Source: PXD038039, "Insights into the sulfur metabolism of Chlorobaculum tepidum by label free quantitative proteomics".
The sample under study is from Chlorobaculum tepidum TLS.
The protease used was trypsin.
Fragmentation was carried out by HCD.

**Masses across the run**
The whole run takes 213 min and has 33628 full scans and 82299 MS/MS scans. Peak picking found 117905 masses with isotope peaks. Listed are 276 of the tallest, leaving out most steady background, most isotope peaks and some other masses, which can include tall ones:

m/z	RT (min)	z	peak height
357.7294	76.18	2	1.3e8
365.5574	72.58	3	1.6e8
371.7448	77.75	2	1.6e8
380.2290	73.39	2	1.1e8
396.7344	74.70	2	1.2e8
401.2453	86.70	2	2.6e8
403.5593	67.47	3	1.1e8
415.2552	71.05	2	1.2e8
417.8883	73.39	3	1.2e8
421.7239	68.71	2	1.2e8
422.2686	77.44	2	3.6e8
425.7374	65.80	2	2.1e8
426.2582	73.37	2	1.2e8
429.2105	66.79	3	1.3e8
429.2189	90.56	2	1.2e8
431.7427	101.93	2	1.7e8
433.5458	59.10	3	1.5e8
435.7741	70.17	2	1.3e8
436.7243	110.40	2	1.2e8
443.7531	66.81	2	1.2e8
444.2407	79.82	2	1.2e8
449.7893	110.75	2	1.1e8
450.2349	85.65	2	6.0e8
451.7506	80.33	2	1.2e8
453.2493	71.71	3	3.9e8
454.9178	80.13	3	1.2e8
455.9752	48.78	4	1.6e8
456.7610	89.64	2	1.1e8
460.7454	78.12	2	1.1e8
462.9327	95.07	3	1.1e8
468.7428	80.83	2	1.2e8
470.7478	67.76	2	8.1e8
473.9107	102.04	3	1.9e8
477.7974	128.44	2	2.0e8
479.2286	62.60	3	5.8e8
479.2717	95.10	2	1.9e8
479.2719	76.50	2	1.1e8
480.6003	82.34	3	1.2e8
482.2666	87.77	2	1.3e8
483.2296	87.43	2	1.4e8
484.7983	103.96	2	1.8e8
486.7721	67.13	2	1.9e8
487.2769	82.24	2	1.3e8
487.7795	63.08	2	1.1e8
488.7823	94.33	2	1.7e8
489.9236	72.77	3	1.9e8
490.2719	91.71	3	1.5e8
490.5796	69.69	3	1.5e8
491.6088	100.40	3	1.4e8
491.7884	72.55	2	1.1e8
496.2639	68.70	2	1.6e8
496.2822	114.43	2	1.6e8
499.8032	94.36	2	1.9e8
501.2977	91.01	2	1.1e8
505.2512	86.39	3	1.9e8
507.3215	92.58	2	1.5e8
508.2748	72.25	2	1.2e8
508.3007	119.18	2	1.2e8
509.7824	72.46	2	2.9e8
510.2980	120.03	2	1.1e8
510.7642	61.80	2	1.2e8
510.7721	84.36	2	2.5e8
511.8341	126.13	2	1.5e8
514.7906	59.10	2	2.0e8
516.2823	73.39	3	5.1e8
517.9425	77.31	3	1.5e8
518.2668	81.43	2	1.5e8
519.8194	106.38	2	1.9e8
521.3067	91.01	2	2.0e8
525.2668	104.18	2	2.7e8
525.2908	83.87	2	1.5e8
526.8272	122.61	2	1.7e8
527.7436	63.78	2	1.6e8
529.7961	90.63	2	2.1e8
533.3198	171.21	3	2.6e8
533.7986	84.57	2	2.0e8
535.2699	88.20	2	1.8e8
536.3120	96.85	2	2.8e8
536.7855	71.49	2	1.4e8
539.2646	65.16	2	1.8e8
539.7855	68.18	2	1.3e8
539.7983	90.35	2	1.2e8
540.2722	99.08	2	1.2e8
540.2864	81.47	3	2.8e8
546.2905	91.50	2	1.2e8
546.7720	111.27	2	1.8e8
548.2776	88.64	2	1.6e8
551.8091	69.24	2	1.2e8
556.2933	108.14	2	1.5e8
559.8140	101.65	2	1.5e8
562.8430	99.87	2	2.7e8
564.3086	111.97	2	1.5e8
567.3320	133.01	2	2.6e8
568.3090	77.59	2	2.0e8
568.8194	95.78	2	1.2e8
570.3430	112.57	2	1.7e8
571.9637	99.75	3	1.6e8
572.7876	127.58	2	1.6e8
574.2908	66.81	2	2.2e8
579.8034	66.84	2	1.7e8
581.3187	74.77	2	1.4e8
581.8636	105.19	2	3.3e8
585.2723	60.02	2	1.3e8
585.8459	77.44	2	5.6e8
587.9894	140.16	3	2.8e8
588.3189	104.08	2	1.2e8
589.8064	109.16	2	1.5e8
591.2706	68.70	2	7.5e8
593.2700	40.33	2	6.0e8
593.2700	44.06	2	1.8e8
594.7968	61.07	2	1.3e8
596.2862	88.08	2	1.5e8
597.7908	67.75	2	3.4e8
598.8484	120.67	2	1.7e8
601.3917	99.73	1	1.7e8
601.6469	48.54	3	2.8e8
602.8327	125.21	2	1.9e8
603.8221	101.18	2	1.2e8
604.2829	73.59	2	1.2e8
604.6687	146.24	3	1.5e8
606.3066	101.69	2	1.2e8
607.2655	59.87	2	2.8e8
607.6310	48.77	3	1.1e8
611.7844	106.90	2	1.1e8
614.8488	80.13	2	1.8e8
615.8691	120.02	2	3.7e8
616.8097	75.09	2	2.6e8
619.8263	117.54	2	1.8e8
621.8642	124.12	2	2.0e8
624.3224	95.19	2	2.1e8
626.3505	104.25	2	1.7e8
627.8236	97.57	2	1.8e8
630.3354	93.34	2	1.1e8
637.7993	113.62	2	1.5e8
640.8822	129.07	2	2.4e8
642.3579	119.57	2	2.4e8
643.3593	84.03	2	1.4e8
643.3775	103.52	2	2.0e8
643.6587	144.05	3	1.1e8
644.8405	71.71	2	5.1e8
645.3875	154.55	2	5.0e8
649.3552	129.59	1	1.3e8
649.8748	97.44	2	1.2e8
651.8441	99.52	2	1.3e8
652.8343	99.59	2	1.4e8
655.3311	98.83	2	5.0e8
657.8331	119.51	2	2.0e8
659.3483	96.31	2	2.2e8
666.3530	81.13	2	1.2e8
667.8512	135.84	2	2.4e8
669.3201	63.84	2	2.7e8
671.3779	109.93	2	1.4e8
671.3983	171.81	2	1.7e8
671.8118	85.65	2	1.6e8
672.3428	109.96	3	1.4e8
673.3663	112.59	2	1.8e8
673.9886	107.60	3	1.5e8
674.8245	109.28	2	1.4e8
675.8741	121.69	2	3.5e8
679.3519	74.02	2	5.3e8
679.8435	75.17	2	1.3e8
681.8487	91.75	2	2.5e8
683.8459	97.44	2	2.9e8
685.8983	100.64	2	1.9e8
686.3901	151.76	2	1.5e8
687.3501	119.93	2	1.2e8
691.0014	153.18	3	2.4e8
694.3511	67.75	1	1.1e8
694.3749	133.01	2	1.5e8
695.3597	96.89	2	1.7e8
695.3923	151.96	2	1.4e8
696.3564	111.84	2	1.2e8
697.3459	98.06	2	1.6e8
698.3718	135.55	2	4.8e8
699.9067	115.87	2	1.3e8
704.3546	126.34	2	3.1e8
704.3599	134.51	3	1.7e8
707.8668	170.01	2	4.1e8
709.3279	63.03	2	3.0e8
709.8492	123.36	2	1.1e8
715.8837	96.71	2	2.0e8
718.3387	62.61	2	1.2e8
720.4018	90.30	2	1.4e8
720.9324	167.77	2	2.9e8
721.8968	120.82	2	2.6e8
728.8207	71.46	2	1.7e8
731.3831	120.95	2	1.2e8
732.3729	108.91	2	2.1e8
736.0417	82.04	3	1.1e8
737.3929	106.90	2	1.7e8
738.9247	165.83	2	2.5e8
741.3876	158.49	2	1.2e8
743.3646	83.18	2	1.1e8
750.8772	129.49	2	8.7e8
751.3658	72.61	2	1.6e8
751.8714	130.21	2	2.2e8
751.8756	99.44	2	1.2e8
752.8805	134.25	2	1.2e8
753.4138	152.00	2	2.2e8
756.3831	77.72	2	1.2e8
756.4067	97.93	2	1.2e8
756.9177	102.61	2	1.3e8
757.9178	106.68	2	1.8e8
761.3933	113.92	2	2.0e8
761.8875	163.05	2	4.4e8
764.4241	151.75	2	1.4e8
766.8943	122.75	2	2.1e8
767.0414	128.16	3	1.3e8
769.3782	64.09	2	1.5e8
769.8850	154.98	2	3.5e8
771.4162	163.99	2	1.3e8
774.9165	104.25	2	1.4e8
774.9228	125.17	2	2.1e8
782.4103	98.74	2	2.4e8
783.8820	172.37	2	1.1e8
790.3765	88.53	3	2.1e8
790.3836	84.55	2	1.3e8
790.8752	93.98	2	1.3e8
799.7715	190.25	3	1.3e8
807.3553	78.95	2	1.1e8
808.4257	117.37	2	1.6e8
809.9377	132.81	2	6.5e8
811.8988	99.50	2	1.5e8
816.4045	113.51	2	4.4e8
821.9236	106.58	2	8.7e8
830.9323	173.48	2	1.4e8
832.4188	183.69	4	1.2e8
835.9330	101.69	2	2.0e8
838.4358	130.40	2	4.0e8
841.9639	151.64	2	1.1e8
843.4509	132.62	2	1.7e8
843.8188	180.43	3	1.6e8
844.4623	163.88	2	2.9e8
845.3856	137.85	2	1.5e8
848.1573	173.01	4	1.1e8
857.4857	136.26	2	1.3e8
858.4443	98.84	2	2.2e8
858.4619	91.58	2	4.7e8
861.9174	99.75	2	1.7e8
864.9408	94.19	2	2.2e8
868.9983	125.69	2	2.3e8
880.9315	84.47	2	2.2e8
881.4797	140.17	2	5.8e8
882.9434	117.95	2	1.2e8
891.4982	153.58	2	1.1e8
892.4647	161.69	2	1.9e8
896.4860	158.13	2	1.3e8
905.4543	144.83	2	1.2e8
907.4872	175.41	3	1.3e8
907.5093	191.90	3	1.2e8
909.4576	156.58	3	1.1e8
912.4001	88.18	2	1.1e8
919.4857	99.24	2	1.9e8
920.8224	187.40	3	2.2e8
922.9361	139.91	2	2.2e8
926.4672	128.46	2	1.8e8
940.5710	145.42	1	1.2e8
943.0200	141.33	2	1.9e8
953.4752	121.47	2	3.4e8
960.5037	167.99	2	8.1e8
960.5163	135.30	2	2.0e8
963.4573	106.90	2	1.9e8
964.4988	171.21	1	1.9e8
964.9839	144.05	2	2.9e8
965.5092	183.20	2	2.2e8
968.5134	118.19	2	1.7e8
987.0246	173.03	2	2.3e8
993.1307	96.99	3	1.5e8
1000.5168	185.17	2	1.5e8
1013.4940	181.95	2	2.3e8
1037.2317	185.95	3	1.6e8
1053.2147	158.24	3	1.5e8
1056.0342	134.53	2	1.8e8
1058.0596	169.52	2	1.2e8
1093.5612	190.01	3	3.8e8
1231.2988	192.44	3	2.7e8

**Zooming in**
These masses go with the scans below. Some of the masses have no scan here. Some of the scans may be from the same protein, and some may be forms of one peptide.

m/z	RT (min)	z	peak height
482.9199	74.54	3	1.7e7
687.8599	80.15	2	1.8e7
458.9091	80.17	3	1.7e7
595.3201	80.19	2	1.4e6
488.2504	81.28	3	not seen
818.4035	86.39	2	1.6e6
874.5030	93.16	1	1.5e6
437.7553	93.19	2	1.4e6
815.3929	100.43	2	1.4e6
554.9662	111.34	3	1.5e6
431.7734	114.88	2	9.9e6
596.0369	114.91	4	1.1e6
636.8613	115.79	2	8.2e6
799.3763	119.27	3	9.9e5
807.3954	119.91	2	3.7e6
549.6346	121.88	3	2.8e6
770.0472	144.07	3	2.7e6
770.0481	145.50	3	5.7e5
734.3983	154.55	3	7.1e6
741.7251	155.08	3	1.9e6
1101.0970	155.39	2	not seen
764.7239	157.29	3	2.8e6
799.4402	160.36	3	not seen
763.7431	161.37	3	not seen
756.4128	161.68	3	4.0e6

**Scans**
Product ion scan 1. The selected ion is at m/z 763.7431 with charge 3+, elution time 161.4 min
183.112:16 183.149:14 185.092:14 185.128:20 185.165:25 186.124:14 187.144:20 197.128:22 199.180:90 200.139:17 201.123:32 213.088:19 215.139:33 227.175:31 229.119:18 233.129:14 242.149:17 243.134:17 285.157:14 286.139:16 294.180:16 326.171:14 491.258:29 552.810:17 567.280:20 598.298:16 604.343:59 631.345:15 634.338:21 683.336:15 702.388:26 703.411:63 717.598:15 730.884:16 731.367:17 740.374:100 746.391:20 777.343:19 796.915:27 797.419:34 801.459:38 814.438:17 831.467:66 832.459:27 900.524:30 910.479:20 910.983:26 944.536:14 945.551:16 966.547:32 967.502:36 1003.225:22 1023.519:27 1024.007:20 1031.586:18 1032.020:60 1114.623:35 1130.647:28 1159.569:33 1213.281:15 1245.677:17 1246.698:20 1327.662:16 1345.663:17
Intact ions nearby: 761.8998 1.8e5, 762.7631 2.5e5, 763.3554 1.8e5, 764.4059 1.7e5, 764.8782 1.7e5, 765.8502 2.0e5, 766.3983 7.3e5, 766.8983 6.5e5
Ions assigned: 491.258 = y4, 604.343 = y5, 703.411 = y6, 831.467 = y7, 1031.586 = y9, 1130.647 = y10, 634.338 = y11 2+, 740.374 = y13 2+, 796.915 = y14 2+, 910.479 = y16 2+, 967.502 = y17 2+, 1032.020 = y18 2+, 227.175 = b2, 1159.569 = b10, 1345.663 = b12, 814.438 = y7-NH3, 683.336 = y12-NH3 2+, 731.367 = y13-H2O 2+, 1023.519 = y18-NH3 2+, 567.280 = b5-NH3, 1327.662 = b12-H2O, 199.180 = a2, 183.112 = internal-SI-H2O, 185.092 = internal-PD-CO, 187.144 = internal-LT-CO, 197.128 = internal-LT-H2O, 201.123 = internal-SI, 213.088 = internal-PD, 215.139 = internal-LT, 242.149 = internal-IQ, 243.134 = internal-IE, 326.171 = internal-IPD, 797.419 = y14 2+ 13C, 910.983 = y16 2+ 13C
Peptide: LIENNLIPDDVSIQVLTQSR, carrying a sodium ion in place of a proton (+21.982 Da) at an undetermined site [90%]
Source protein: 2-isopropylmalate synthase (leuA-2, Q8KAP9)

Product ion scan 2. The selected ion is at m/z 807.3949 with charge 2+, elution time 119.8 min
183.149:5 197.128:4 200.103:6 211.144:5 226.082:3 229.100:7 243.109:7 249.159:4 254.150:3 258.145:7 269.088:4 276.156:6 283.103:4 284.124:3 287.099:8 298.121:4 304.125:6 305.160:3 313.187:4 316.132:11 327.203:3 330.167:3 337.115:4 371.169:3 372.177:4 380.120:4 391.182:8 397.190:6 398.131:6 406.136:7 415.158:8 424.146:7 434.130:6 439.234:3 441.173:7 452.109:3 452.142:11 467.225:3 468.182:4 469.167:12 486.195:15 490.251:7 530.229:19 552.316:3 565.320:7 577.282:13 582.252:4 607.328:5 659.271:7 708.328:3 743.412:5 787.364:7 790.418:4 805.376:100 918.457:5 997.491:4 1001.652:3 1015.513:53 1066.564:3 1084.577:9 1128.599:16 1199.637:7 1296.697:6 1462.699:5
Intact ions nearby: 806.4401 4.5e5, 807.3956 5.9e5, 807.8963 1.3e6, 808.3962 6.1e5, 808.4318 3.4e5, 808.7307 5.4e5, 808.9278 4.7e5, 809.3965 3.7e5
Ions assigned: 276.156 = y2, 391.182 = y3, 490.251 = y4, 577.282 = y5, 708.328 = y6, 805.376 = y7, 918.457 = y8, 1015.513 = y9, 1128.599 = y10, 1199.637 = y11, 287.099 = b3, 415.158 = b4, 486.195 = b5, 258.145 = y2-H2O, 787.364 = y7-H2O, 269.088 = b3-H2O, 398.131 = b4-NH3, 468.182 = b5-H2O, 469.167 = b5-NH3, 582.252 = b6-NH3, 183.149 = internal-LP-CO, 200.103 = internal-QA, 211.144 = internal-LP, 229.100 = internal-PM, 243.109 = internal-NQ, 298.121 = internal-PMS-H2O, 313.187 = internal-QAL, 316.132 = internal-PMS, 371.169 = internal-GNQA, 439.234 = internal-PIPM, 530.229 = internal-PMSVD, 659.271 = internal-PMSVDE
Peptide: DGNQALPIPMSVDEK [99%]
Source protein: 2-isopropylmalate synthase (leuA-2, Q8KAP9)

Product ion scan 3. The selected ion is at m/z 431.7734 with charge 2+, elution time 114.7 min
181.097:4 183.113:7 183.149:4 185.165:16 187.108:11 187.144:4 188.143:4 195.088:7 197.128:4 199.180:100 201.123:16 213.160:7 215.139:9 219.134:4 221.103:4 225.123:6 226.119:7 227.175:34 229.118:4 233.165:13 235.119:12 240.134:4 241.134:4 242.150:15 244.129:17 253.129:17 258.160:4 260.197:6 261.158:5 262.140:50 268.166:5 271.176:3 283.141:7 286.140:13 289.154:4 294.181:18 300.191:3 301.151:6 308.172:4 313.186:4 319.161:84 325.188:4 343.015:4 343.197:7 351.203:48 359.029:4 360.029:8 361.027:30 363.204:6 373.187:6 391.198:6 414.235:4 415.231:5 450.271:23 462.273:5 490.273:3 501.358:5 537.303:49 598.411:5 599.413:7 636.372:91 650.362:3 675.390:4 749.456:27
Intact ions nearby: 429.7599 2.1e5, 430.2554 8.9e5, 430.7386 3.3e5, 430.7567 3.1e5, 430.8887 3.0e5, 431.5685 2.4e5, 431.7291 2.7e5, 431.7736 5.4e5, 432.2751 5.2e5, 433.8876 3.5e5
Ions assigned: 294.181 = y2, 351.203 = y3, 450.271 = y4, 537.303 = y5, 636.372 = y6, 749.456 = y7, 227.175 = b2, 199.180 = a2, 185.165 = internal-LV-CO, 187.108 = internal-VS, 213.160 = internal-LV, 226.119 = internal-SVG-H2O, 244.129 = internal-SVG, 300.191 = internal-LVS, 343.197 = internal-VSVG, 391.198 = internal-SVGF
Peptide: LLVSVGFK [99%]
Source protein: 2-isopropylmalate synthase (leuA-2, Q8KAP9)

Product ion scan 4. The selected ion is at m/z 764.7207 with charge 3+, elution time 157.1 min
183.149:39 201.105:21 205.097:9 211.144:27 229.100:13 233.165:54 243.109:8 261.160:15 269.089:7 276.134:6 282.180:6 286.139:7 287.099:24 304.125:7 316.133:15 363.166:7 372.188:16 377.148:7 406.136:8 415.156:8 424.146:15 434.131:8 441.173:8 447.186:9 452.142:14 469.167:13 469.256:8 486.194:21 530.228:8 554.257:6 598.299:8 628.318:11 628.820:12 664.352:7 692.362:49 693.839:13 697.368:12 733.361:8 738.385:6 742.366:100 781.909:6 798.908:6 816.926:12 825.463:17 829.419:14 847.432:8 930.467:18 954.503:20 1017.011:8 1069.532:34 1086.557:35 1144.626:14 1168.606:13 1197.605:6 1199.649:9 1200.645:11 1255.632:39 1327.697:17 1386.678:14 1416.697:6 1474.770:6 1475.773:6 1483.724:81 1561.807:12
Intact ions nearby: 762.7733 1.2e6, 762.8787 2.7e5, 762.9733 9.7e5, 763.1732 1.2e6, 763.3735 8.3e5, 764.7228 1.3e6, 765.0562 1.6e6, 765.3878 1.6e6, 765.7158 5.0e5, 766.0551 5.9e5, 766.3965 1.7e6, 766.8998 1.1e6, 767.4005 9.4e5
Compared with scan 2, this peptide measures about 678.37 Da heavier. Shared peaks include that scan's b3, b4 and b5. Shifted by that mass: that scan's y2 to 954.503 (y7 here), y3 to 1069.532 (y8 here), y4 to 1168.606 (y9 here), y5 to 1255.632 (y10 here), y6 to 1386.678 (y11 here).
Ions assigned: 469.256 = y3, 598.299 = y4, 697.368 = y5, 825.463 = y6, 954.503 = y7, 1069.532 = y8, 1168.606 = y9, 1255.632 = y10, 628.318 = y10 2+, 1386.678 = y11, 693.839 = y11 2+, 1483.724 = y12, 742.366 = y12 2+, 798.908 = y13 2+, 847.432 = y14 2+, 287.099 = b3, 415.156 = b4, 486.194 = b5, 733.361 = y12-H2O 2+, 269.089 = b3-H2O, 469.167 = b5-NH3, 183.149 = internal-LP-CO, 201.105 = internal-PM-CO, 211.144 = internal-LP, 229.100 = internal-PM, 243.109 = internal-NQ, 282.180 = internal-ALP, 316.133 = internal-PMS, 530.228 = internal-PMSVD, 628.820 = y10 2+ 13C
Peptide: DGNQALPIPMSVDEKVEFFR [90%]
Source protein: 2-isopropylmalate synthase (leuA-2, Q8KAP9)

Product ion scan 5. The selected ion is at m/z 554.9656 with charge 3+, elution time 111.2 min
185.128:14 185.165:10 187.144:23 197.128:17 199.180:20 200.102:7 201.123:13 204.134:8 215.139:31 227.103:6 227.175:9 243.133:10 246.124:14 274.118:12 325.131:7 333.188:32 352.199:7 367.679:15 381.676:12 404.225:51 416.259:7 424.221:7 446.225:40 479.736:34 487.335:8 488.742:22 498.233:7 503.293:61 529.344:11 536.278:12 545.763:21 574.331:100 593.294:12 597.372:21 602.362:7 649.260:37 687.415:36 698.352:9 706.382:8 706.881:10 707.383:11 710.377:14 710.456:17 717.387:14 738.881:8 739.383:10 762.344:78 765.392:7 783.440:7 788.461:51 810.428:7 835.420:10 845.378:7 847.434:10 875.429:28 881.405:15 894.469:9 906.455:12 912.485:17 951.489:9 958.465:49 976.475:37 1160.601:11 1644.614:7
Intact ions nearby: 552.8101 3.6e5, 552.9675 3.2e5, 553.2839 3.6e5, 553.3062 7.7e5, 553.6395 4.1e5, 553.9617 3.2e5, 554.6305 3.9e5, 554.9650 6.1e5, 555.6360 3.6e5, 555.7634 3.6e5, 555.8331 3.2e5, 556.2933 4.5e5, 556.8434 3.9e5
Ions assigned: 333.188 = y3, 404.225 = y4, 503.293 = y5, 574.331 = y6, 687.415 = y7, 788.461 = y8, 649.260 = b5, 325.131 = b5 2+, 762.344 = b6, 381.676 = b6 2+, 875.429 = b7, 976.475 = b8, 488.742 = b8 2+, 1160.601 = b10, 698.352 = b6-CH4SO, 958.465 = b8-H2O, 479.736 = b8-H2O 2+, 536.278 = b9-H2O 2+, 847.434 = a7, 185.128 = internal-IA, 187.144 = internal-IT-CO, 197.128 = internal-IT-H2O, 199.180 = internal-II-CO, 215.139 = internal-IT, 227.175 = internal-II, 243.133 = internal-EI
Peptide: M(ox)SREEIITIAVAGTR [99%]
Source protein: 2-isopropylmalate synthase (leuA-2, Q8KAP9)

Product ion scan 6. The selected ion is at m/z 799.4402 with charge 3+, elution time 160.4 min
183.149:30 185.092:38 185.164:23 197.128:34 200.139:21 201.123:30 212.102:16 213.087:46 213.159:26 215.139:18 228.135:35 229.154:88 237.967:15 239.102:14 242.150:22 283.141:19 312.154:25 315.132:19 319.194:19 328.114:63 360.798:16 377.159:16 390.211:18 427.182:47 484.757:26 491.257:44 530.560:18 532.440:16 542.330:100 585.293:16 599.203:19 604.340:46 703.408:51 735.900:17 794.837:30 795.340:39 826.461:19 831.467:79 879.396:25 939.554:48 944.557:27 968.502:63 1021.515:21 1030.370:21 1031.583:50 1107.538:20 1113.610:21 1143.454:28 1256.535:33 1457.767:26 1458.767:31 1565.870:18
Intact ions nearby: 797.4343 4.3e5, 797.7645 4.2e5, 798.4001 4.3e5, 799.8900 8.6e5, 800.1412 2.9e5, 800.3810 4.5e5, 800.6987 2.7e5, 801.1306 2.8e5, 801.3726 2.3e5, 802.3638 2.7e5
Relative to scan 1, this peptide measures about 107.09 Da heavier. Recurring here: scan 1's y4, y5, y6, y7 and y9.
Ions assigned: 390.211 = y3, 491.257 = y4, 604.340 = y5, 703.408 = y6, 831.467 = y7, 944.557 = y8, 1031.583 = y9, 1457.767 = y13, 1021.515 = y18 2+, 826.461 = b7, 939.554 = b8, 1565.870 = b14, 1113.610 = y10-NH3, 328.114 = internal-PDD, 427.182 = internal-PDDV, 1458.767 = y13 13C
Peptide: KLIEN(deam)NLIPDDVSIQVLTQSR [55%]; or KLIENN(deam)LIPDDVSIQVLTQSR [40%]
Same sequence; the site is what is uncertain.
Source protein: 2-isopropylmalate synthase (leuA-2, Q8KAP9)

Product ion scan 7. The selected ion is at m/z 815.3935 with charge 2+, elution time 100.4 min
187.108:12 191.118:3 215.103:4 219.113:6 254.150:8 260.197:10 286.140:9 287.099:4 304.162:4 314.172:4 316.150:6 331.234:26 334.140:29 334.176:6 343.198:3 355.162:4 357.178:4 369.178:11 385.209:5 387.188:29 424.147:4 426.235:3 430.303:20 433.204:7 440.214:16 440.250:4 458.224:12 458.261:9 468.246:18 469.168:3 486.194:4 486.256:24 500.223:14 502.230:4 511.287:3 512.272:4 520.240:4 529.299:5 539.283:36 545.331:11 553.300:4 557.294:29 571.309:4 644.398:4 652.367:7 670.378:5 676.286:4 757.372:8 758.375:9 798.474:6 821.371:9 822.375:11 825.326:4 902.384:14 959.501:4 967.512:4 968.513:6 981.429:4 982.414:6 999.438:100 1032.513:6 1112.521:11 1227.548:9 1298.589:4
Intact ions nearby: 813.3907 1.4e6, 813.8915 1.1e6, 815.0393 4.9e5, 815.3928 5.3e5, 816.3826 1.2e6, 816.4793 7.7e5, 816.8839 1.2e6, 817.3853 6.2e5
Compared with scan 2, the neutral mass is about 16.00 Da heavier. Shared peaks include that scan's b3 and b5. Moved by the same mass: scan 2's y7 to 821.371.
Ions assigned: 821.371 = y7, 287.099 = b3, 486.194 = b5, 757.372 = y7-CH4SO, 967.512 = y9-CH4SO, 469.168 = b5-NH3
Peptide: DGNQALPIPM(ox)SVDEK [60%]; or anything else [40%]
Source protein: 2-isopropylmalate synthase (leuA-2, Q8KAP9), if the peptide is right
Likely also present: SVFADIPPEQDEER [z=2] - 187.108 = b2, 304.162 = y2, 334.176 = b3, 433.204 = y3, 520.240 = b5, 676.286 = y5, 902.384 = y7, 999.438 = y8, 1112.521 = y9, 1227.548 = y10, 1298.589 = y11

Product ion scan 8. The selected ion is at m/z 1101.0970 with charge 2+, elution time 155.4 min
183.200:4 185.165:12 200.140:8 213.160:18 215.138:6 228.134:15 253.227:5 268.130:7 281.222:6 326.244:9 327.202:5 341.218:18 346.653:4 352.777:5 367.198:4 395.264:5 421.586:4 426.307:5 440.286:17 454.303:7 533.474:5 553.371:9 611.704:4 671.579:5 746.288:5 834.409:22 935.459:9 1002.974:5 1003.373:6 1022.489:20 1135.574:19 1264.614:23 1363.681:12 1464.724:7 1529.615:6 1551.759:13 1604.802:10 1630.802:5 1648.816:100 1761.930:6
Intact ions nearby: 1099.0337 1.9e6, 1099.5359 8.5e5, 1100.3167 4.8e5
Ions assigned: 834.409 = y7, 935.459 = y8, 1022.489 = y9, 1135.574 = y10, 1264.614 = y11, 1363.681 = y12, 1464.724 = y13, 1551.759 = y14, 1648.816 = y15, 213.160 = b2, 326.244 = b3, 440.286 = b4, 553.371 = b5, 1630.802 = y15-H2O, 185.165 = a2, 200.140 = internal-LN-CO, 228.134 = internal-LN, 341.218 = internal-ILN, 454.303 = internal-ILNL
Peptide: VILNLPSTVELSTPNVYADR [99%]
Source protein: 2-isopropylmalate synthase (leuA-2, Q8KAP9)

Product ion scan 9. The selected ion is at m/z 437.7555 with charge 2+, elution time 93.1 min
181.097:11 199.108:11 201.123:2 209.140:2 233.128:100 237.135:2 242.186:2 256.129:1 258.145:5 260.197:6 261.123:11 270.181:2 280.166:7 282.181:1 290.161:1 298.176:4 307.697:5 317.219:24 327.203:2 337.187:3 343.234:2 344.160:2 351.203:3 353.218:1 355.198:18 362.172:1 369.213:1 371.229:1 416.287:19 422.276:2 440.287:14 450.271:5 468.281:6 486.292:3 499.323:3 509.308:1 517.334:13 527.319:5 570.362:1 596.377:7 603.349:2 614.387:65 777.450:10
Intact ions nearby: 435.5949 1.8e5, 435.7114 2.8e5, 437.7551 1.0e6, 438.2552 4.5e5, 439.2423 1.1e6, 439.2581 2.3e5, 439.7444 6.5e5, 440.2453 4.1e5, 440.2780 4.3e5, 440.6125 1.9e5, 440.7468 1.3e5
Ions assigned: 260.197 = y2, 317.219 = y3, 416.287 = y4, 517.334 = y5, 614.387 = y6, 307.697 = y6 2+, 777.450 = y7, 261.123 = b2, 242.186 = y2-H2O, 499.323 = y5-H2O, 596.377 = y6-H2O, 233.128 = a2, 181.097 = internal-PT-H2O, 199.108 = internal-PT, 201.123 = internal-TV, 258.145 = internal-TVG, 270.181 = internal-VGL, 280.166 = internal-PTV-H2O, 298.176 = internal-PTV, 344.160 = internal-YPT-H2O, 355.198 = internal-PTVG, 362.172 = internal-YPT, 371.229 = internal-TVGL, 468.281 = internal-PTVGL
Peptide: PYPTVGLK [99%]
Source protein: 2-isopropylmalate synthase (leuA-2, Q8KAP9)

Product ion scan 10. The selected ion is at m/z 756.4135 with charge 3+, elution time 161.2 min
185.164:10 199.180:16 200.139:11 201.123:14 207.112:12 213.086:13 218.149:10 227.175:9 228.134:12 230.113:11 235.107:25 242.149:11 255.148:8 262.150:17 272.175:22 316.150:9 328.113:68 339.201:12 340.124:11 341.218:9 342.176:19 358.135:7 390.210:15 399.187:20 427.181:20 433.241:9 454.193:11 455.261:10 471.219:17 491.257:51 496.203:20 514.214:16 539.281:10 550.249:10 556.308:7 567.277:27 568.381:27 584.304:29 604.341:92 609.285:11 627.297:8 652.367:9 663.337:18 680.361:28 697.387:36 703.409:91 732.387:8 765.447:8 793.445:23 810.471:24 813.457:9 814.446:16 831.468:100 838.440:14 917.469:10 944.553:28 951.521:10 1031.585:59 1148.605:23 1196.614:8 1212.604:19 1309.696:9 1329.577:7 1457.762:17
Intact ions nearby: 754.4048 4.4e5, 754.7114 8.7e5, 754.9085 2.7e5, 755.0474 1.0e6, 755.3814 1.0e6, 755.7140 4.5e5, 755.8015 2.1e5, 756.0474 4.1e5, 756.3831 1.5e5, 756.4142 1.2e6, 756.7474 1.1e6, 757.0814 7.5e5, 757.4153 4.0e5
Compared with scan 1, the neutral mass is about 21.99 Da lighter. The peaks in common include that scan's b2, y4, y5, y6, y7 and y9.
Ions assigned: 262.150 = y2, 390.210 = y3, 491.257 = y4, 604.341 = y5, 703.409 = y6, 831.468 = y7, 944.553 = y8, 1031.585 = y9, 1457.762 = y13, 227.175 = b2, 584.304 = b5, 697.387 = b6, 810.471 = b7, 813.457 = y7-H2O, 814.446 = y7-NH3, 567.277 = b5-NH3, 680.361 = b6-NH3, 793.445 = b7-NH3, 199.180 = a2, 556.308 = a5, 200.139 = internal-NL-CO, 201.123 = internal-SI, 213.086 = internal-PD, 228.134 = internal-NL, 230.113 = internal-TQ, 242.149 = internal-IQ, 328.113 = internal-PDD, 340.124 = internal-ENN-H2O, 341.218 = internal-NLI, 342.176 = internal-NNL, 358.135 = internal-ENN, 427.181 = internal-PDDV, 455.261 = internal-NNLI, 471.219 = internal-IENN, 514.214 = internal-PDDVS, 627.297 = internal-PDDVSI
Peptide: LIENNLIPDDVSIQVLTQSR [99%]
Source protein: 2-isopropylmalate synthase (leuA-2, Q8KAP9)

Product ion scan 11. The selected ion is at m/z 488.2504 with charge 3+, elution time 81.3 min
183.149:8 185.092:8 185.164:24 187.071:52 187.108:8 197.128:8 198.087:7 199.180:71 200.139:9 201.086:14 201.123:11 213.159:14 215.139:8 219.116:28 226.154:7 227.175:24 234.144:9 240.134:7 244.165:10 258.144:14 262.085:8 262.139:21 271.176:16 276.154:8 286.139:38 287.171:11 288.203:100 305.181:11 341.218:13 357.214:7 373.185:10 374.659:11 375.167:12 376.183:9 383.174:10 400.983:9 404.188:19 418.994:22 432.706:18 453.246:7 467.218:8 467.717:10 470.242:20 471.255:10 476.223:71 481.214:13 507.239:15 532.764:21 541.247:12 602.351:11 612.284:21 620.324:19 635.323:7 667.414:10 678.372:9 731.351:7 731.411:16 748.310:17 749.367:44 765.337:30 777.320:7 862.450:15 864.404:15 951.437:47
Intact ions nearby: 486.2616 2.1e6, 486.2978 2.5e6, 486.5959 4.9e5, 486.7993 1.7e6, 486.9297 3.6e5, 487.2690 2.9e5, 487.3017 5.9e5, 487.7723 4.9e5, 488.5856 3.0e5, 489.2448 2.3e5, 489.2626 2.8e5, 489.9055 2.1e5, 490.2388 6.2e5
Ions assigned: 404.188 = y3, 541.247 = y4, 612.284 = y5, 765.337 = y6, 383.174 = y6 2+, 864.404 = y7, 432.706 = y7 2+, 951.437 = y8, 476.223 = y8 2+, 532.764 = y9 2+, 187.071 = b2, 286.139 = b3, 748.310 = y6-NH3, 374.659 = y6-NH3 2+, 467.218 = y8-H2O 2+, 258.144 = a3, 453.246 = internal-LSVH(ox), 467.717 = y8-H2O 2+ 13C
Peptide: DAVLLSVH(ox)AHNDR [90%]
Source protein: 2-isopropylmalate synthase (leuA-2, Q8KAP9)

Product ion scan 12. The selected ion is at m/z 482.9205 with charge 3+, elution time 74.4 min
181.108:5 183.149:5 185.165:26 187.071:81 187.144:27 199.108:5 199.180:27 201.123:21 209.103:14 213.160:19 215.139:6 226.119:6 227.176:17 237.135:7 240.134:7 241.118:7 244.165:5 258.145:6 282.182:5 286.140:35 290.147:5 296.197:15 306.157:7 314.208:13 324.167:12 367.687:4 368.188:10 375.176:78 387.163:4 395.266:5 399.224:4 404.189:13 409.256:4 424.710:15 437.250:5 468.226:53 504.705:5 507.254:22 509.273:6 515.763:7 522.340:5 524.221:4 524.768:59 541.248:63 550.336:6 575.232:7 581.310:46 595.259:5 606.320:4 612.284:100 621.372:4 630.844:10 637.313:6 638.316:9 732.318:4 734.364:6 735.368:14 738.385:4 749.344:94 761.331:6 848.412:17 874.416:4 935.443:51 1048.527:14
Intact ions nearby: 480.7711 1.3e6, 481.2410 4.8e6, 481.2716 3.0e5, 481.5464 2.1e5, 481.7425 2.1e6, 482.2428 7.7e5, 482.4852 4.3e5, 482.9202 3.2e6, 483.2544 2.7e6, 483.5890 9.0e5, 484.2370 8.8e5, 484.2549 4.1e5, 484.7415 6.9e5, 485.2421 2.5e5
Against scan 11, the neutral mass is about 15.99 Da lighter. The peaks in common include that scan's b2, b3, y3, y4 and y5. Shifted by that mass, divided by the ion's charge: scan 11's y6 to 749.344, y6 2+ to 375.176, y7 to 848.412, y7 2+ to 424.710, y8 to 935.443.
Ions assigned: 290.147 = y2, 404.189 = y3, 541.248 = y4, 612.284 = y5, 749.344 = y6, 375.176 = y6 2+, 848.412 = y7, 424.710 = y7 2+, 935.443 = y8, 468.226 = y8 2+, 1048.527 = y9, 524.768 = y9 2+, 581.310 = y10 2+, 630.844 = y11 2+, 187.071 = b2, 286.140 = b3, 399.224 = b4, 387.163 = y3-NH3, 524.221 = y4-NH3, 595.259 = y5-NH3, 732.318 = y6-NH3, 515.763 = y9-H2O 2+, 258.145 = a3, 181.108 = internal-HA-CO, 185.165 = internal-VL-CO, 199.180 = internal-LL-CO, 201.123 = internal-LS, 209.103 = internal-HA, 213.160 = internal-VL, 227.176 = internal-LL, 237.135 = internal-VH, 296.197 = internal-LLS-H2O, 306.157 = internal-SVH-H2O, 314.208 = internal-LLS, 324.167 = internal-SVH, 437.250 = internal-LSVH
Peptide: DAVLLSVHAHNDR [99%]
Source protein: 2-isopropylmalate synthase (leuA-2, Q8KAP9)

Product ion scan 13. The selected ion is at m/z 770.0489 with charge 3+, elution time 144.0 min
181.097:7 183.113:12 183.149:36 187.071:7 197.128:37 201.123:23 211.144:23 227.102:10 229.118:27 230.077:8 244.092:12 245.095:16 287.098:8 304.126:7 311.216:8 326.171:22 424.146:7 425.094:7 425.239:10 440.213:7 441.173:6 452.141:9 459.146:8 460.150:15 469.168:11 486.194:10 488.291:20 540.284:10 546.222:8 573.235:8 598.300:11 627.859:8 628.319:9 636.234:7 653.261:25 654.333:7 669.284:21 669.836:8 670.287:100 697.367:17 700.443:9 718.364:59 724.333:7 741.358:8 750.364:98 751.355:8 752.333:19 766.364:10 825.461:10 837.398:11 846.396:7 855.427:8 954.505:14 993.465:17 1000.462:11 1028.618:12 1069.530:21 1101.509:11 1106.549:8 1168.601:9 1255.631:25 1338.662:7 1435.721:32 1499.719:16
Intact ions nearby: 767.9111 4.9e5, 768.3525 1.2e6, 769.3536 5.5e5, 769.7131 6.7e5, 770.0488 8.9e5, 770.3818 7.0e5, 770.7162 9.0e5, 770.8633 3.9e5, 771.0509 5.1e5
Compared with scan 4, the neutral mass is about 15.98 Da heavier. Shared peaks include that scan's y4, y5, y6, y7, y8, y9, y10 and y10 2+. Shifted by that mass, divided by the ion's charge: scan 4's y12 to 1499.719, y12 2+ to 750.364, y14 2+ to 855.427.
Ions assigned: 598.300 = y4, 697.367 = y5, 825.461 = y6, 954.505 = y7, 1069.530 = y8, 1168.601 = y9, 1255.631 = y10, 628.319 = y10 2+, 1499.719 = y12, 750.364 = y12 2+, 855.427 = y14 2+, 287.098 = b3, 486.194 = b5, 1338.662 = y11-CH4SO, 1435.721 = y12-CH4SO, 718.364 = y12-CH4SO 2+, 741.358 = y12-H2O 2+, 469.168 = b5-NH3, 546.222 = internal-PM(ox)SVD
Peptide: DGNQALPIPM(ox)SVDEKVEFFR [99%]
Source protein: 2-isopropylmalate synthase (leuA-2, Q8KAP9)

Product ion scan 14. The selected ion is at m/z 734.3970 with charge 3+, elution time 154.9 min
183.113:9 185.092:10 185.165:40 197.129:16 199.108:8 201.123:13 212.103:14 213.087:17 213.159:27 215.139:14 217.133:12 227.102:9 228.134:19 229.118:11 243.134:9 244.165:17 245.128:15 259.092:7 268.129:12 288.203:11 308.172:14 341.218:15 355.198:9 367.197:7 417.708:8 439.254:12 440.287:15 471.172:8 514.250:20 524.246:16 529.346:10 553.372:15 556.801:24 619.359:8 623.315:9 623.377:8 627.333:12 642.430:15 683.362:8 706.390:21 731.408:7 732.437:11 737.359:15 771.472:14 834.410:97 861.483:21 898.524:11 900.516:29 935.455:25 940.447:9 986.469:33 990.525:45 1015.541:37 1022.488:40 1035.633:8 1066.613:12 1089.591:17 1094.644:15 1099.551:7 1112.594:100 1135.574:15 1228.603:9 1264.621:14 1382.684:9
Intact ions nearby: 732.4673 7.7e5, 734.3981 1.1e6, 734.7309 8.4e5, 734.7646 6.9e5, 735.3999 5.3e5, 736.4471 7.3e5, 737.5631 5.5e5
Same neutral mass as scan 8, at another charge. The peaks in common include scan 8's b2, b4, b5, y7, y8, y9, y10 and y11.
Ions assigned: 524.246 = y4, 623.315 = y5, 737.359 = y6, 834.410 = y7, 417.708 = y7 2+, 935.455 = y8, 1022.488 = y9, 1135.574 = y10, 1264.621 = y11, 213.159 = b2, 440.287 = b4, 553.372 = b5, 1066.613 = b10, 185.165 = a2, 341.218 = internal-ILN, 514.250 = internal-PSTVE, 627.333 = internal-PSTVEL
Peptide: VILNLPSTVELSTPNVYADR [99%]
Source protein: 2-isopropylmalate synthase (leuA-2, Q8KAP9)

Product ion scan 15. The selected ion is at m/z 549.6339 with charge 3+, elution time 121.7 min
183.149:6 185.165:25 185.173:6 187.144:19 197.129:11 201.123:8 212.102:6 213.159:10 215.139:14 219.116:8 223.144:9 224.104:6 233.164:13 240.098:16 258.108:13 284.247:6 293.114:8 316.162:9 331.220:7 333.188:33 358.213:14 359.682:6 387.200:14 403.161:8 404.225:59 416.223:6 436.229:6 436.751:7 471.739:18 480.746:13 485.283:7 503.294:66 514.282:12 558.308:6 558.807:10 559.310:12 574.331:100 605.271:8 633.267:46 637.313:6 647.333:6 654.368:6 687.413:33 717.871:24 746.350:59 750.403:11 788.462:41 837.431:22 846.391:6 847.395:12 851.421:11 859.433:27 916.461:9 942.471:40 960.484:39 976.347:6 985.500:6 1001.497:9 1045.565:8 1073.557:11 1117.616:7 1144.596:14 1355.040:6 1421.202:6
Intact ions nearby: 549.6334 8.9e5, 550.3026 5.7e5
Relative to scan 5, the neutral mass is about 16.00 Da lighter. The peaks in common include that scan's y3, y4, y5, y6, y7 and y8. Shifted by that mass, divided by the ion's charge: scan 5's b5 to 633.267, b6 to 746.350, b7 to 859.433, b8 to 960.484, b8 2+ to 480.746.
Ions assigned: 333.188 = y3, 404.225 = y4, 503.294 = y5, 574.331 = y6, 687.413 = y7, 788.462 = y8, 633.267 = b5, 746.350 = b6, 859.433 = b7, 960.484 = b8, 480.746 = b8 2+, 1073.557 = b9, 1144.596 = b10, 316.162 = y3-NH3, 387.200 = y4-NH3, 485.283 = y5-H2O, 942.471 = b8-H2O, 471.739 = b8-H2O 2+, 605.271 = a5, 1045.565 = a9, 187.144 = internal-IT-CO, 197.129 = internal-IT-H2O, 215.139 = internal-IT
Peptide: MSREEIITIAVAGTR [99%]
Source protein: 2-isopropylmalate synthase (leuA-2, Q8KAP9)

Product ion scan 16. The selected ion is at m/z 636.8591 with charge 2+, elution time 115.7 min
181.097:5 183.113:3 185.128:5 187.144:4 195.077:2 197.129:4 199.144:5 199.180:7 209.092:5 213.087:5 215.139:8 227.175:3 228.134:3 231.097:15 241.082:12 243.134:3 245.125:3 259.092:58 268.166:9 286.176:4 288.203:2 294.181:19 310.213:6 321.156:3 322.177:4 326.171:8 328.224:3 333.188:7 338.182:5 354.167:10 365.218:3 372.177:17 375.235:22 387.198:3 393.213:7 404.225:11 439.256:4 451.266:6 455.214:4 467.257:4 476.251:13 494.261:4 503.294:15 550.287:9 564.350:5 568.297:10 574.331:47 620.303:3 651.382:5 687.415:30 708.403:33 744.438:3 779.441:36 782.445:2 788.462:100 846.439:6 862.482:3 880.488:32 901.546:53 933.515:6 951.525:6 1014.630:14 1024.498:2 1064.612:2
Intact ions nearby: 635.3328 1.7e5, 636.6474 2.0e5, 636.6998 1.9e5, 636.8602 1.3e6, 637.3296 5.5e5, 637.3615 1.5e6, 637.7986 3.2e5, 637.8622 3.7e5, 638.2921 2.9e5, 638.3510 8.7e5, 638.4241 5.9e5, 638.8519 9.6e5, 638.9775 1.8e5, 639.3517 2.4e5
Compared with scan 15, the neutral mass is about 374.18 Da lighter. Recurring here: that scan's y3, y4, y5, y6, y7 and y8. Moved by the same mass: that scan's b5 to 259.092 (b2 here), b6 to 372.177 (b3 here).
Ions assigned: 333.188 = y3, 404.225 = y4, 503.294 = y5, 574.331 = y6, 687.415 = y7, 788.462 = y8, 901.546 = y9, 1014.630 = y10, 259.092 = b2, 372.177 = b3, 387.198 = y4-NH3, 241.082 = b2-H2O, 354.167 = b3-H2O, 568.297 = b5-H2O, 231.097 = a2, 185.128 = internal-IA, 187.144 = internal-IT-CO, 197.129 = internal-IT-H2O, 199.180 = internal-II-CO, 215.139 = internal-IT, 227.175 = internal-II, 228.134 = internal-VAG, 243.134 = internal-EI, 268.166 = internal-TIA-H2O, 286.176 = internal-TIA, 310.213 = internal-IIT-H2O, 328.224 = internal-IIT
Peptide: EEIITIAVAGTR [99%]
Source protein: 2-isopropylmalate synthase (leuA-2, Q8KAP9)

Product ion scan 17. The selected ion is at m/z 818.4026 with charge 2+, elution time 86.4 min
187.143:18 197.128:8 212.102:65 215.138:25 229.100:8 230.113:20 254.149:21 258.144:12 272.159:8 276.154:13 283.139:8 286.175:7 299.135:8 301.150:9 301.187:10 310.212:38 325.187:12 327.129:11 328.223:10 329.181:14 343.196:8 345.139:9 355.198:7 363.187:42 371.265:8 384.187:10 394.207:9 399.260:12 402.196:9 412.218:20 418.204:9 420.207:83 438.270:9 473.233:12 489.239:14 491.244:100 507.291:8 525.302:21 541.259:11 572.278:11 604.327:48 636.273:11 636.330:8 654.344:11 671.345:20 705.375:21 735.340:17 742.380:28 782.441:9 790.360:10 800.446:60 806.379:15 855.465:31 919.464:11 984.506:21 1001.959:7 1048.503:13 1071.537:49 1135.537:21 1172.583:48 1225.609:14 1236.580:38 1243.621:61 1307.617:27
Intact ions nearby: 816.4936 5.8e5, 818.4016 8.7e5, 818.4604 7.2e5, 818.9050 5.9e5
Ions assigned: 418.204 = y4, 489.239 = y5, 636.273 = y6, 735.340 = y7, 806.379 = y8, 919.464 = y9, 1048.503 = y10, 1135.537 = y11, 1236.580 = y12, 1307.617 = y13, 230.113 = b3, 329.181 = b4, 572.278 = y6-CH4SO, 671.345 = y7-CH4SO, 742.380 = y8-CH4SO, 855.465 = y9-CH4SO, 984.506 = y10-CH4SO, 1071.537 = y11-CH4SO, 1172.583 = y12-CH4SO, 1243.621 = y13-CH4SO, 212.102 = b3-H2O, 301.187 = a4, 254.149 = internal-TAV-H2O, 272.159 = internal-TAV, 343.196 = internal-TAVA
Peptide: GTAVATSELAVM(ox)AGADR [99%]
Source protein: 2-isopropylmalate synthase (leuA-2, Q8KAP9)

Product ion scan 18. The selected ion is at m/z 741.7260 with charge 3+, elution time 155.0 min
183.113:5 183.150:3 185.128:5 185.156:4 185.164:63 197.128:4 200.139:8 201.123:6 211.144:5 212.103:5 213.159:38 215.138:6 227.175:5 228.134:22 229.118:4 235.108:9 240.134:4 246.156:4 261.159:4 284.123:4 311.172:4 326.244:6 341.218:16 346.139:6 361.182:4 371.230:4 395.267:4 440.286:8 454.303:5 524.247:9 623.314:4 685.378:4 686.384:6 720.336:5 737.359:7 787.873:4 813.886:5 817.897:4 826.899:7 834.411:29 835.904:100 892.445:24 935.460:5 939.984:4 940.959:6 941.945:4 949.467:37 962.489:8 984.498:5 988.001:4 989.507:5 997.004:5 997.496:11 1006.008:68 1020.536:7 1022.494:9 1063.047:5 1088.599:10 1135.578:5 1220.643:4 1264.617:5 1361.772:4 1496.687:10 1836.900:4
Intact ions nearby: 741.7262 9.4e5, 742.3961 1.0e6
Compared with scan 8, the neutral mass is about 21.98 Da heavier. Shared peaks include that scan's b2, b3, b4, y7, y8, y9 and y10.
Ions assigned: 361.182 = y3, 524.247 = y4, 623.314 = y5, 737.359 = y6, 834.411 = y7, 935.460 = y8, 1022.494 = y9, 1135.578 = y10, 835.904 = y15 2+, 892.445 = y16 2+, 949.467 = y17 2+, 1006.008 = y18 2+, 213.159 = b2, 326.244 = b3, 440.286 = b4, 1088.599 = b10, 720.336 = y6-NH3, 826.899 = y15-H2O 2+, 940.959 = y17-NH3 2+, 997.004 = y18-H2O 2+, 997.496 = y18-NH3 2+, 185.164 = a2, 183.113 = internal-TV-H2O, 183.150 = internal-LP-CO, 200.139 = internal-LN-CO, 201.123 = internal-TV, 211.144 = internal-LP, 212.103 = internal-PN, 227.175 = internal-IL, 228.134 = internal-LN, 235.108 = internal-YA, 311.172 = internal-PNV, 341.218 = internal-ILN, 454.303 = internal-ILNL
Peptide: VILNLPSTVELSTPNVYADR + a sodium ion in place of a proton (+21.982 Da) (site open) [90%]
Source protein: 2-isopropylmalate synthase (leuA-2, Q8KAP9)

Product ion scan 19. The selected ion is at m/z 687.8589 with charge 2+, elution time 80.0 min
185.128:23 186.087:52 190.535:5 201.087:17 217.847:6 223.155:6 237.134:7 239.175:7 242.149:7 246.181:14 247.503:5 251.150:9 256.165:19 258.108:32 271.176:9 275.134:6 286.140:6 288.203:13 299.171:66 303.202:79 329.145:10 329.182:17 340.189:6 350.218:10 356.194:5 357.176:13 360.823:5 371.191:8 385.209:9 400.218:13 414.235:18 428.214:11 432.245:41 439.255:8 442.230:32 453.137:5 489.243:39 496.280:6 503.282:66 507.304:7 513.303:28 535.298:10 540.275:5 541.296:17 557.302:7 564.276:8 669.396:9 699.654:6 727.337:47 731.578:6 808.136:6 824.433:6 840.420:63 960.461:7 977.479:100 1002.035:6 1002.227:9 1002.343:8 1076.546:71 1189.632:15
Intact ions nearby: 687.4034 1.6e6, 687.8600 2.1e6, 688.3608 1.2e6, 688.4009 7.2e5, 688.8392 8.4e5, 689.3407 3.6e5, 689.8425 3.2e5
Ions assigned: 564.276 = y5, 727.337 = y6, 840.420 = y7, 977.479 = y8, 489.243 = y8 2+, 1076.546 = y9, 1189.632 = y10, 186.087 = b2, 299.171 = b3, 535.298 = b5, 960.461 = y8-NH3, 271.176 = a3, 507.304 = a5, 185.128 = internal-AI, 223.155 = internal-HL-CO, 237.134 = internal-VH, 251.150 = internal-HL, 350.218 = internal-IVH
Peptide: NAIVHLYNSTSR [99%]
Source protein: 2-isopropylmalate synthase (leuA-2, Q8KAP9)

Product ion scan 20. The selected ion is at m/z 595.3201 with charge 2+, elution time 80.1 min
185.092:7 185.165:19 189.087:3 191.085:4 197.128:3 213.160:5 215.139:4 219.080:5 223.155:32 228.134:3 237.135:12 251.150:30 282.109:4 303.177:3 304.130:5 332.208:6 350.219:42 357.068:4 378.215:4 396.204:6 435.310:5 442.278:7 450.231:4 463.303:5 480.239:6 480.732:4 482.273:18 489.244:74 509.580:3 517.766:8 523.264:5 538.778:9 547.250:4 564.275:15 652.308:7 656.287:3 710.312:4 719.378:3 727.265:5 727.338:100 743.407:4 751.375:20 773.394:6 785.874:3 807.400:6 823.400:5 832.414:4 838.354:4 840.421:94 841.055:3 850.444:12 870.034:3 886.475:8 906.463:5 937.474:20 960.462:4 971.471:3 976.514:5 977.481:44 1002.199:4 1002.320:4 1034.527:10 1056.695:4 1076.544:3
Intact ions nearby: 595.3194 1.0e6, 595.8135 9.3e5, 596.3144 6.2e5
Relative to scan 19, this peptide measures about 185.08 Da lighter. Shared peaks include scan 19's y5, y6, y7, y8, y8 2+ and y9. Moved by the same mass: scan 19's b5 to 350.219 (b3 here).
Ions assigned: 450.231 = y4, 564.275 = y5, 727.338 = y6, 840.421 = y7, 977.481 = y8, 489.244 = y8 2+, 1076.544 = y9, 538.778 = y9 2+, 213.160 = b2, 350.219 = b3, 463.303 = b4, 547.250 = y5-NH3, 710.312 = y6-NH3, 823.400 = y7-NH3, 960.462 = y8-NH3, 480.239 = y8-H2O 2+, 480.732 = y8-NH3 2+, 332.208 = b3-H2O, 185.165 = a2, 435.310 = a4, 189.087 = internal-ST, 223.155 = internal-HL-CO, 237.135 = internal-VH, 251.150 = internal-HL
Peptide: IVHLYNSTSR [99%]
Source protein: 2-isopropylmalate synthase (leuA-2, Q8KAP9)

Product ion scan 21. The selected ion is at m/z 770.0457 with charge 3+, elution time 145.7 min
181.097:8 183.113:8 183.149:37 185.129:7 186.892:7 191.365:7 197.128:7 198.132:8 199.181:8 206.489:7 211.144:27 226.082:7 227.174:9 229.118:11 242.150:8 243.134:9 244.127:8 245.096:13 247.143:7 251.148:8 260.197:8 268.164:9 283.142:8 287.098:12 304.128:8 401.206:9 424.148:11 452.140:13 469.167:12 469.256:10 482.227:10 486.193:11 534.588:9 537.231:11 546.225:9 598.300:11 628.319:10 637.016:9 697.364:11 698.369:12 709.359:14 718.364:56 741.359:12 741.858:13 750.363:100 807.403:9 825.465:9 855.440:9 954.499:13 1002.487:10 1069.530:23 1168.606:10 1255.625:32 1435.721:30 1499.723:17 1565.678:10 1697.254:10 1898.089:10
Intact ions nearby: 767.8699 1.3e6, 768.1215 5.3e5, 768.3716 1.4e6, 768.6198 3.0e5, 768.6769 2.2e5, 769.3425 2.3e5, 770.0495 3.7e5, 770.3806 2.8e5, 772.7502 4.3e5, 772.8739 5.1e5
Same precursor as scan 13, but 2 min later. The peaks in common include scan 13's y7, y8, y9, y10, y10 2+, y12, y12 2+ and y14 2+.
Ions assigned: 469.256 = y3, 598.300 = y4, 697.364 = y5, 825.465 = y6, 954.499 = y7, 1069.530 = y8, 1168.606 = y9, 1255.625 = y10, 628.319 = y10 2+, 1499.723 = y12, 750.363 = y12 2+, 855.440 = y14 2+, 287.098 = b3, 486.193 = b5, 1435.721 = y12-CH4SO, 718.364 = y12-CH4SO 2+, 741.359 = y12-H2O 2+, 741.858 = y12-NH3 2+, 469.167 = b5-NH3, 546.225 = internal-PM(ox)SVD
Peptide: DGNQALPIPM(ox)SVDEKVEFFR [99%]
Source protein: 2-isopropylmalate synthase (leuA-2, Q8KAP9)

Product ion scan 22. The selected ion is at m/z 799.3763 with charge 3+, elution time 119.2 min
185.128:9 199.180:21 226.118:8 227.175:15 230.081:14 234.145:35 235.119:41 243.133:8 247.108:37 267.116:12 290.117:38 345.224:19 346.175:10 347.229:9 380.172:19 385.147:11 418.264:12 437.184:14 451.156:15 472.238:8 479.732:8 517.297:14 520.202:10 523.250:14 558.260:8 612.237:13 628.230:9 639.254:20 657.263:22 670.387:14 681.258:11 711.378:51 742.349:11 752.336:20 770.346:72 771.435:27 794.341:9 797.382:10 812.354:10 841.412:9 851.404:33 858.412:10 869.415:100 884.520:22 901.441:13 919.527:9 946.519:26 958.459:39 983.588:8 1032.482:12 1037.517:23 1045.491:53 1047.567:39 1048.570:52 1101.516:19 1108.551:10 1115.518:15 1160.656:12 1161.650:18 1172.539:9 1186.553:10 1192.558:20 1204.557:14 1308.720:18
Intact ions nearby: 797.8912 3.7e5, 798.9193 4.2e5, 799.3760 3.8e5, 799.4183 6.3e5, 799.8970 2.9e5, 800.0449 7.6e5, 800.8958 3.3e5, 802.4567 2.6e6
Ions assigned: 234.145 = y2, 347.229 = y3, 418.264 = y4, 901.441 = y8, 958.459 = y9, 479.732 = y9 2+, 1045.491 = y10, 523.250 = y10 2+, 1192.558 = y11, 235.119 = b2, 657.263 = b6, 770.346 = b7, 869.415 = b8, 1032.482 = b9, 1204.557 = b11, 797.382 = y7-NH3, 380.172 = b3-H2O, 639.254 = b6-H2O, 752.336 = b7-H2O, 851.404 = b8-H2O, 1115.518 = b10-H2O, 558.260 = b10-H2O 2+, 1186.553 = b11-H2O, 742.349 = a7, 185.128 = internal-AI, 385.147 = internal-SGSH(ox), 520.202 = internal-PYSGD
Peptide: HPYSGDLVYTAFSGSH(ox)QDAISK [70%]; or anything else [30%]
Source protein: 2-isopropylmalate synthase (leuA-2, Q8KAP9), if the peptide is right

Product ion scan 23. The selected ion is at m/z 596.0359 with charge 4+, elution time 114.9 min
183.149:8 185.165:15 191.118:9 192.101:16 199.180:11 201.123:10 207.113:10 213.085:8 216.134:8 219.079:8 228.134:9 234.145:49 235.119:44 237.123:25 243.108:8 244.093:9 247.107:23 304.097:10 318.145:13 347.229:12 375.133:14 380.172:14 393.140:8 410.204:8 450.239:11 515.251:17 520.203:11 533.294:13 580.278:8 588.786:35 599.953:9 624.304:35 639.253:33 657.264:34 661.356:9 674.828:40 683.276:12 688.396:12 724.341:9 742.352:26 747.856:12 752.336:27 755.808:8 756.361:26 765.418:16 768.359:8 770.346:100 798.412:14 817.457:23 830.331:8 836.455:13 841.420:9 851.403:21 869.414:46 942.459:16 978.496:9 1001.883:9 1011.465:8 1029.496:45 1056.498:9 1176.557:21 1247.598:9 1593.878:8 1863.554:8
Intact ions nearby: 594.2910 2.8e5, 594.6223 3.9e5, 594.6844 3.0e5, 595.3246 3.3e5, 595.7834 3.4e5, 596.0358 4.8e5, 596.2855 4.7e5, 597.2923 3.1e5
Ions assigned: 234.145 = y2, 347.229 = y3, 533.294 = y5, 661.356 = y6, 798.412 = y7, 942.459 = y9, 1029.496 = y10, 515.251 = y10 2+, 1176.557 = y11, 588.786 = y11 2+, 1247.598 = y12, 624.304 = y12 2+, 674.828 = y13 2+, 756.361 = y14 2+, 235.119 = b2, 243.108 = b4 2+, 657.264 = b6, 770.346 = b7, 869.414 = b8, 216.134 = y2-H2O, 201.123 = y4-NH3 2+, 580.278 = y11-NH3 2+, 380.172 = b3-H2O, 639.253 = b6-H2O, 752.336 = b7-H2O, 851.403 = b8-H2O, 742.352 = a7, 841.420 = a8, 244.093 = internal-QD, 520.203 = internal-PYSGD
Peptide: HPYSGDLVYTAFSGSHQDAISK picked at isotope +1 [99%]
Source protein: 2-isopropylmalate synthase (leuA-2, Q8KAP9)

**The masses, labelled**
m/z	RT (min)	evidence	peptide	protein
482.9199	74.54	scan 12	DAVLLSVHAHNDR	leuA-2
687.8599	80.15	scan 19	NAIVHLYNSTSR	leuA-2
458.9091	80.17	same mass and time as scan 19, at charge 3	NAIVHLYNSTSR	leuA-2
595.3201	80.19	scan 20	IVHLYNSTSR	leuA-2
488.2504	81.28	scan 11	DAVLLSVH(ox)AHNDR	leuA-2
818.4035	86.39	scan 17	GTAVATSELAVM(ox)AGADR	leuA-2
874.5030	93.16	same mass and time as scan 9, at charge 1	PYPTVGLK	leuA-2
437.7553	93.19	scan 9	PYPTVGLK	leuA-2
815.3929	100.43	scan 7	DGNQALPIPM(ox)SVDEK (uncertain)	leuA-2, if the peptide is right
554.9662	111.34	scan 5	M(ox)SREEIITIAVAGTR	leuA-2
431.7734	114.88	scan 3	LLVSVGFK	leuA-2
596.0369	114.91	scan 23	HPYSGDLVYTAFSGSHQDAISK picked at isotope +1	leuA-2
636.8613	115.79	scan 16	EEIITIAVAGTR	leuA-2
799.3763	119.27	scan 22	HPYSGDLVYTAFSGSH(ox)QDAISK (uncertain)	leuA-2, if the peptide is right
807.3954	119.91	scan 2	DGNQALPIPMSVDEK	leuA-2
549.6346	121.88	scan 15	MSREEIITIAVAGTR	leuA-2
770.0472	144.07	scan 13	DGNQALPIPM(ox)SVDEKVEFFR	leuA-2
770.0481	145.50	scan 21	DGNQALPIPM(ox)SVDEKVEFFR	leuA-2
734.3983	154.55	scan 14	VILNLPSTVELSTPNVYADR	leuA-2
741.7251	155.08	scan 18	VILNLPSTVELSTPNVYADR with a sodium ion in place of a proton (+21.982 Da); the site is not settled	leuA-2
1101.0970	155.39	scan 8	VILNLPSTVELSTPNVYADR	leuA-2
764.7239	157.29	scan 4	DGNQALPIPMSVDEKVEFFR	leuA-2
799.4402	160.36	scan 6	KLIEN(deam)NLIPDDVSIQVLTQSR (site uncertain)	leuA-2
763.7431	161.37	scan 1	LIENNLIPDDVSIQVLTQSR + a sodium ion in place of a proton (+21.982 Da) (site open)	leuA-2
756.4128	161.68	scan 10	LIENNLIPDDVSIQVLTQSR	leuA-2

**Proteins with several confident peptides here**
- Scans 1, 2, 3, 4, 5, 6, 8, 9, 10, 11, 12, 13, 14, 15, 16, 17, 18, 19, 20, 21 and 23: 14 peptides of 2-isopropylmalate synthase (leuA-2, Q8KAP9). These scans cover residues 11-18, 40-67, 86-106, 122-133, 142-156, 206-225, 237-266 and 323-344 of its 562 residues. Scans 7 and 22 may belong here too.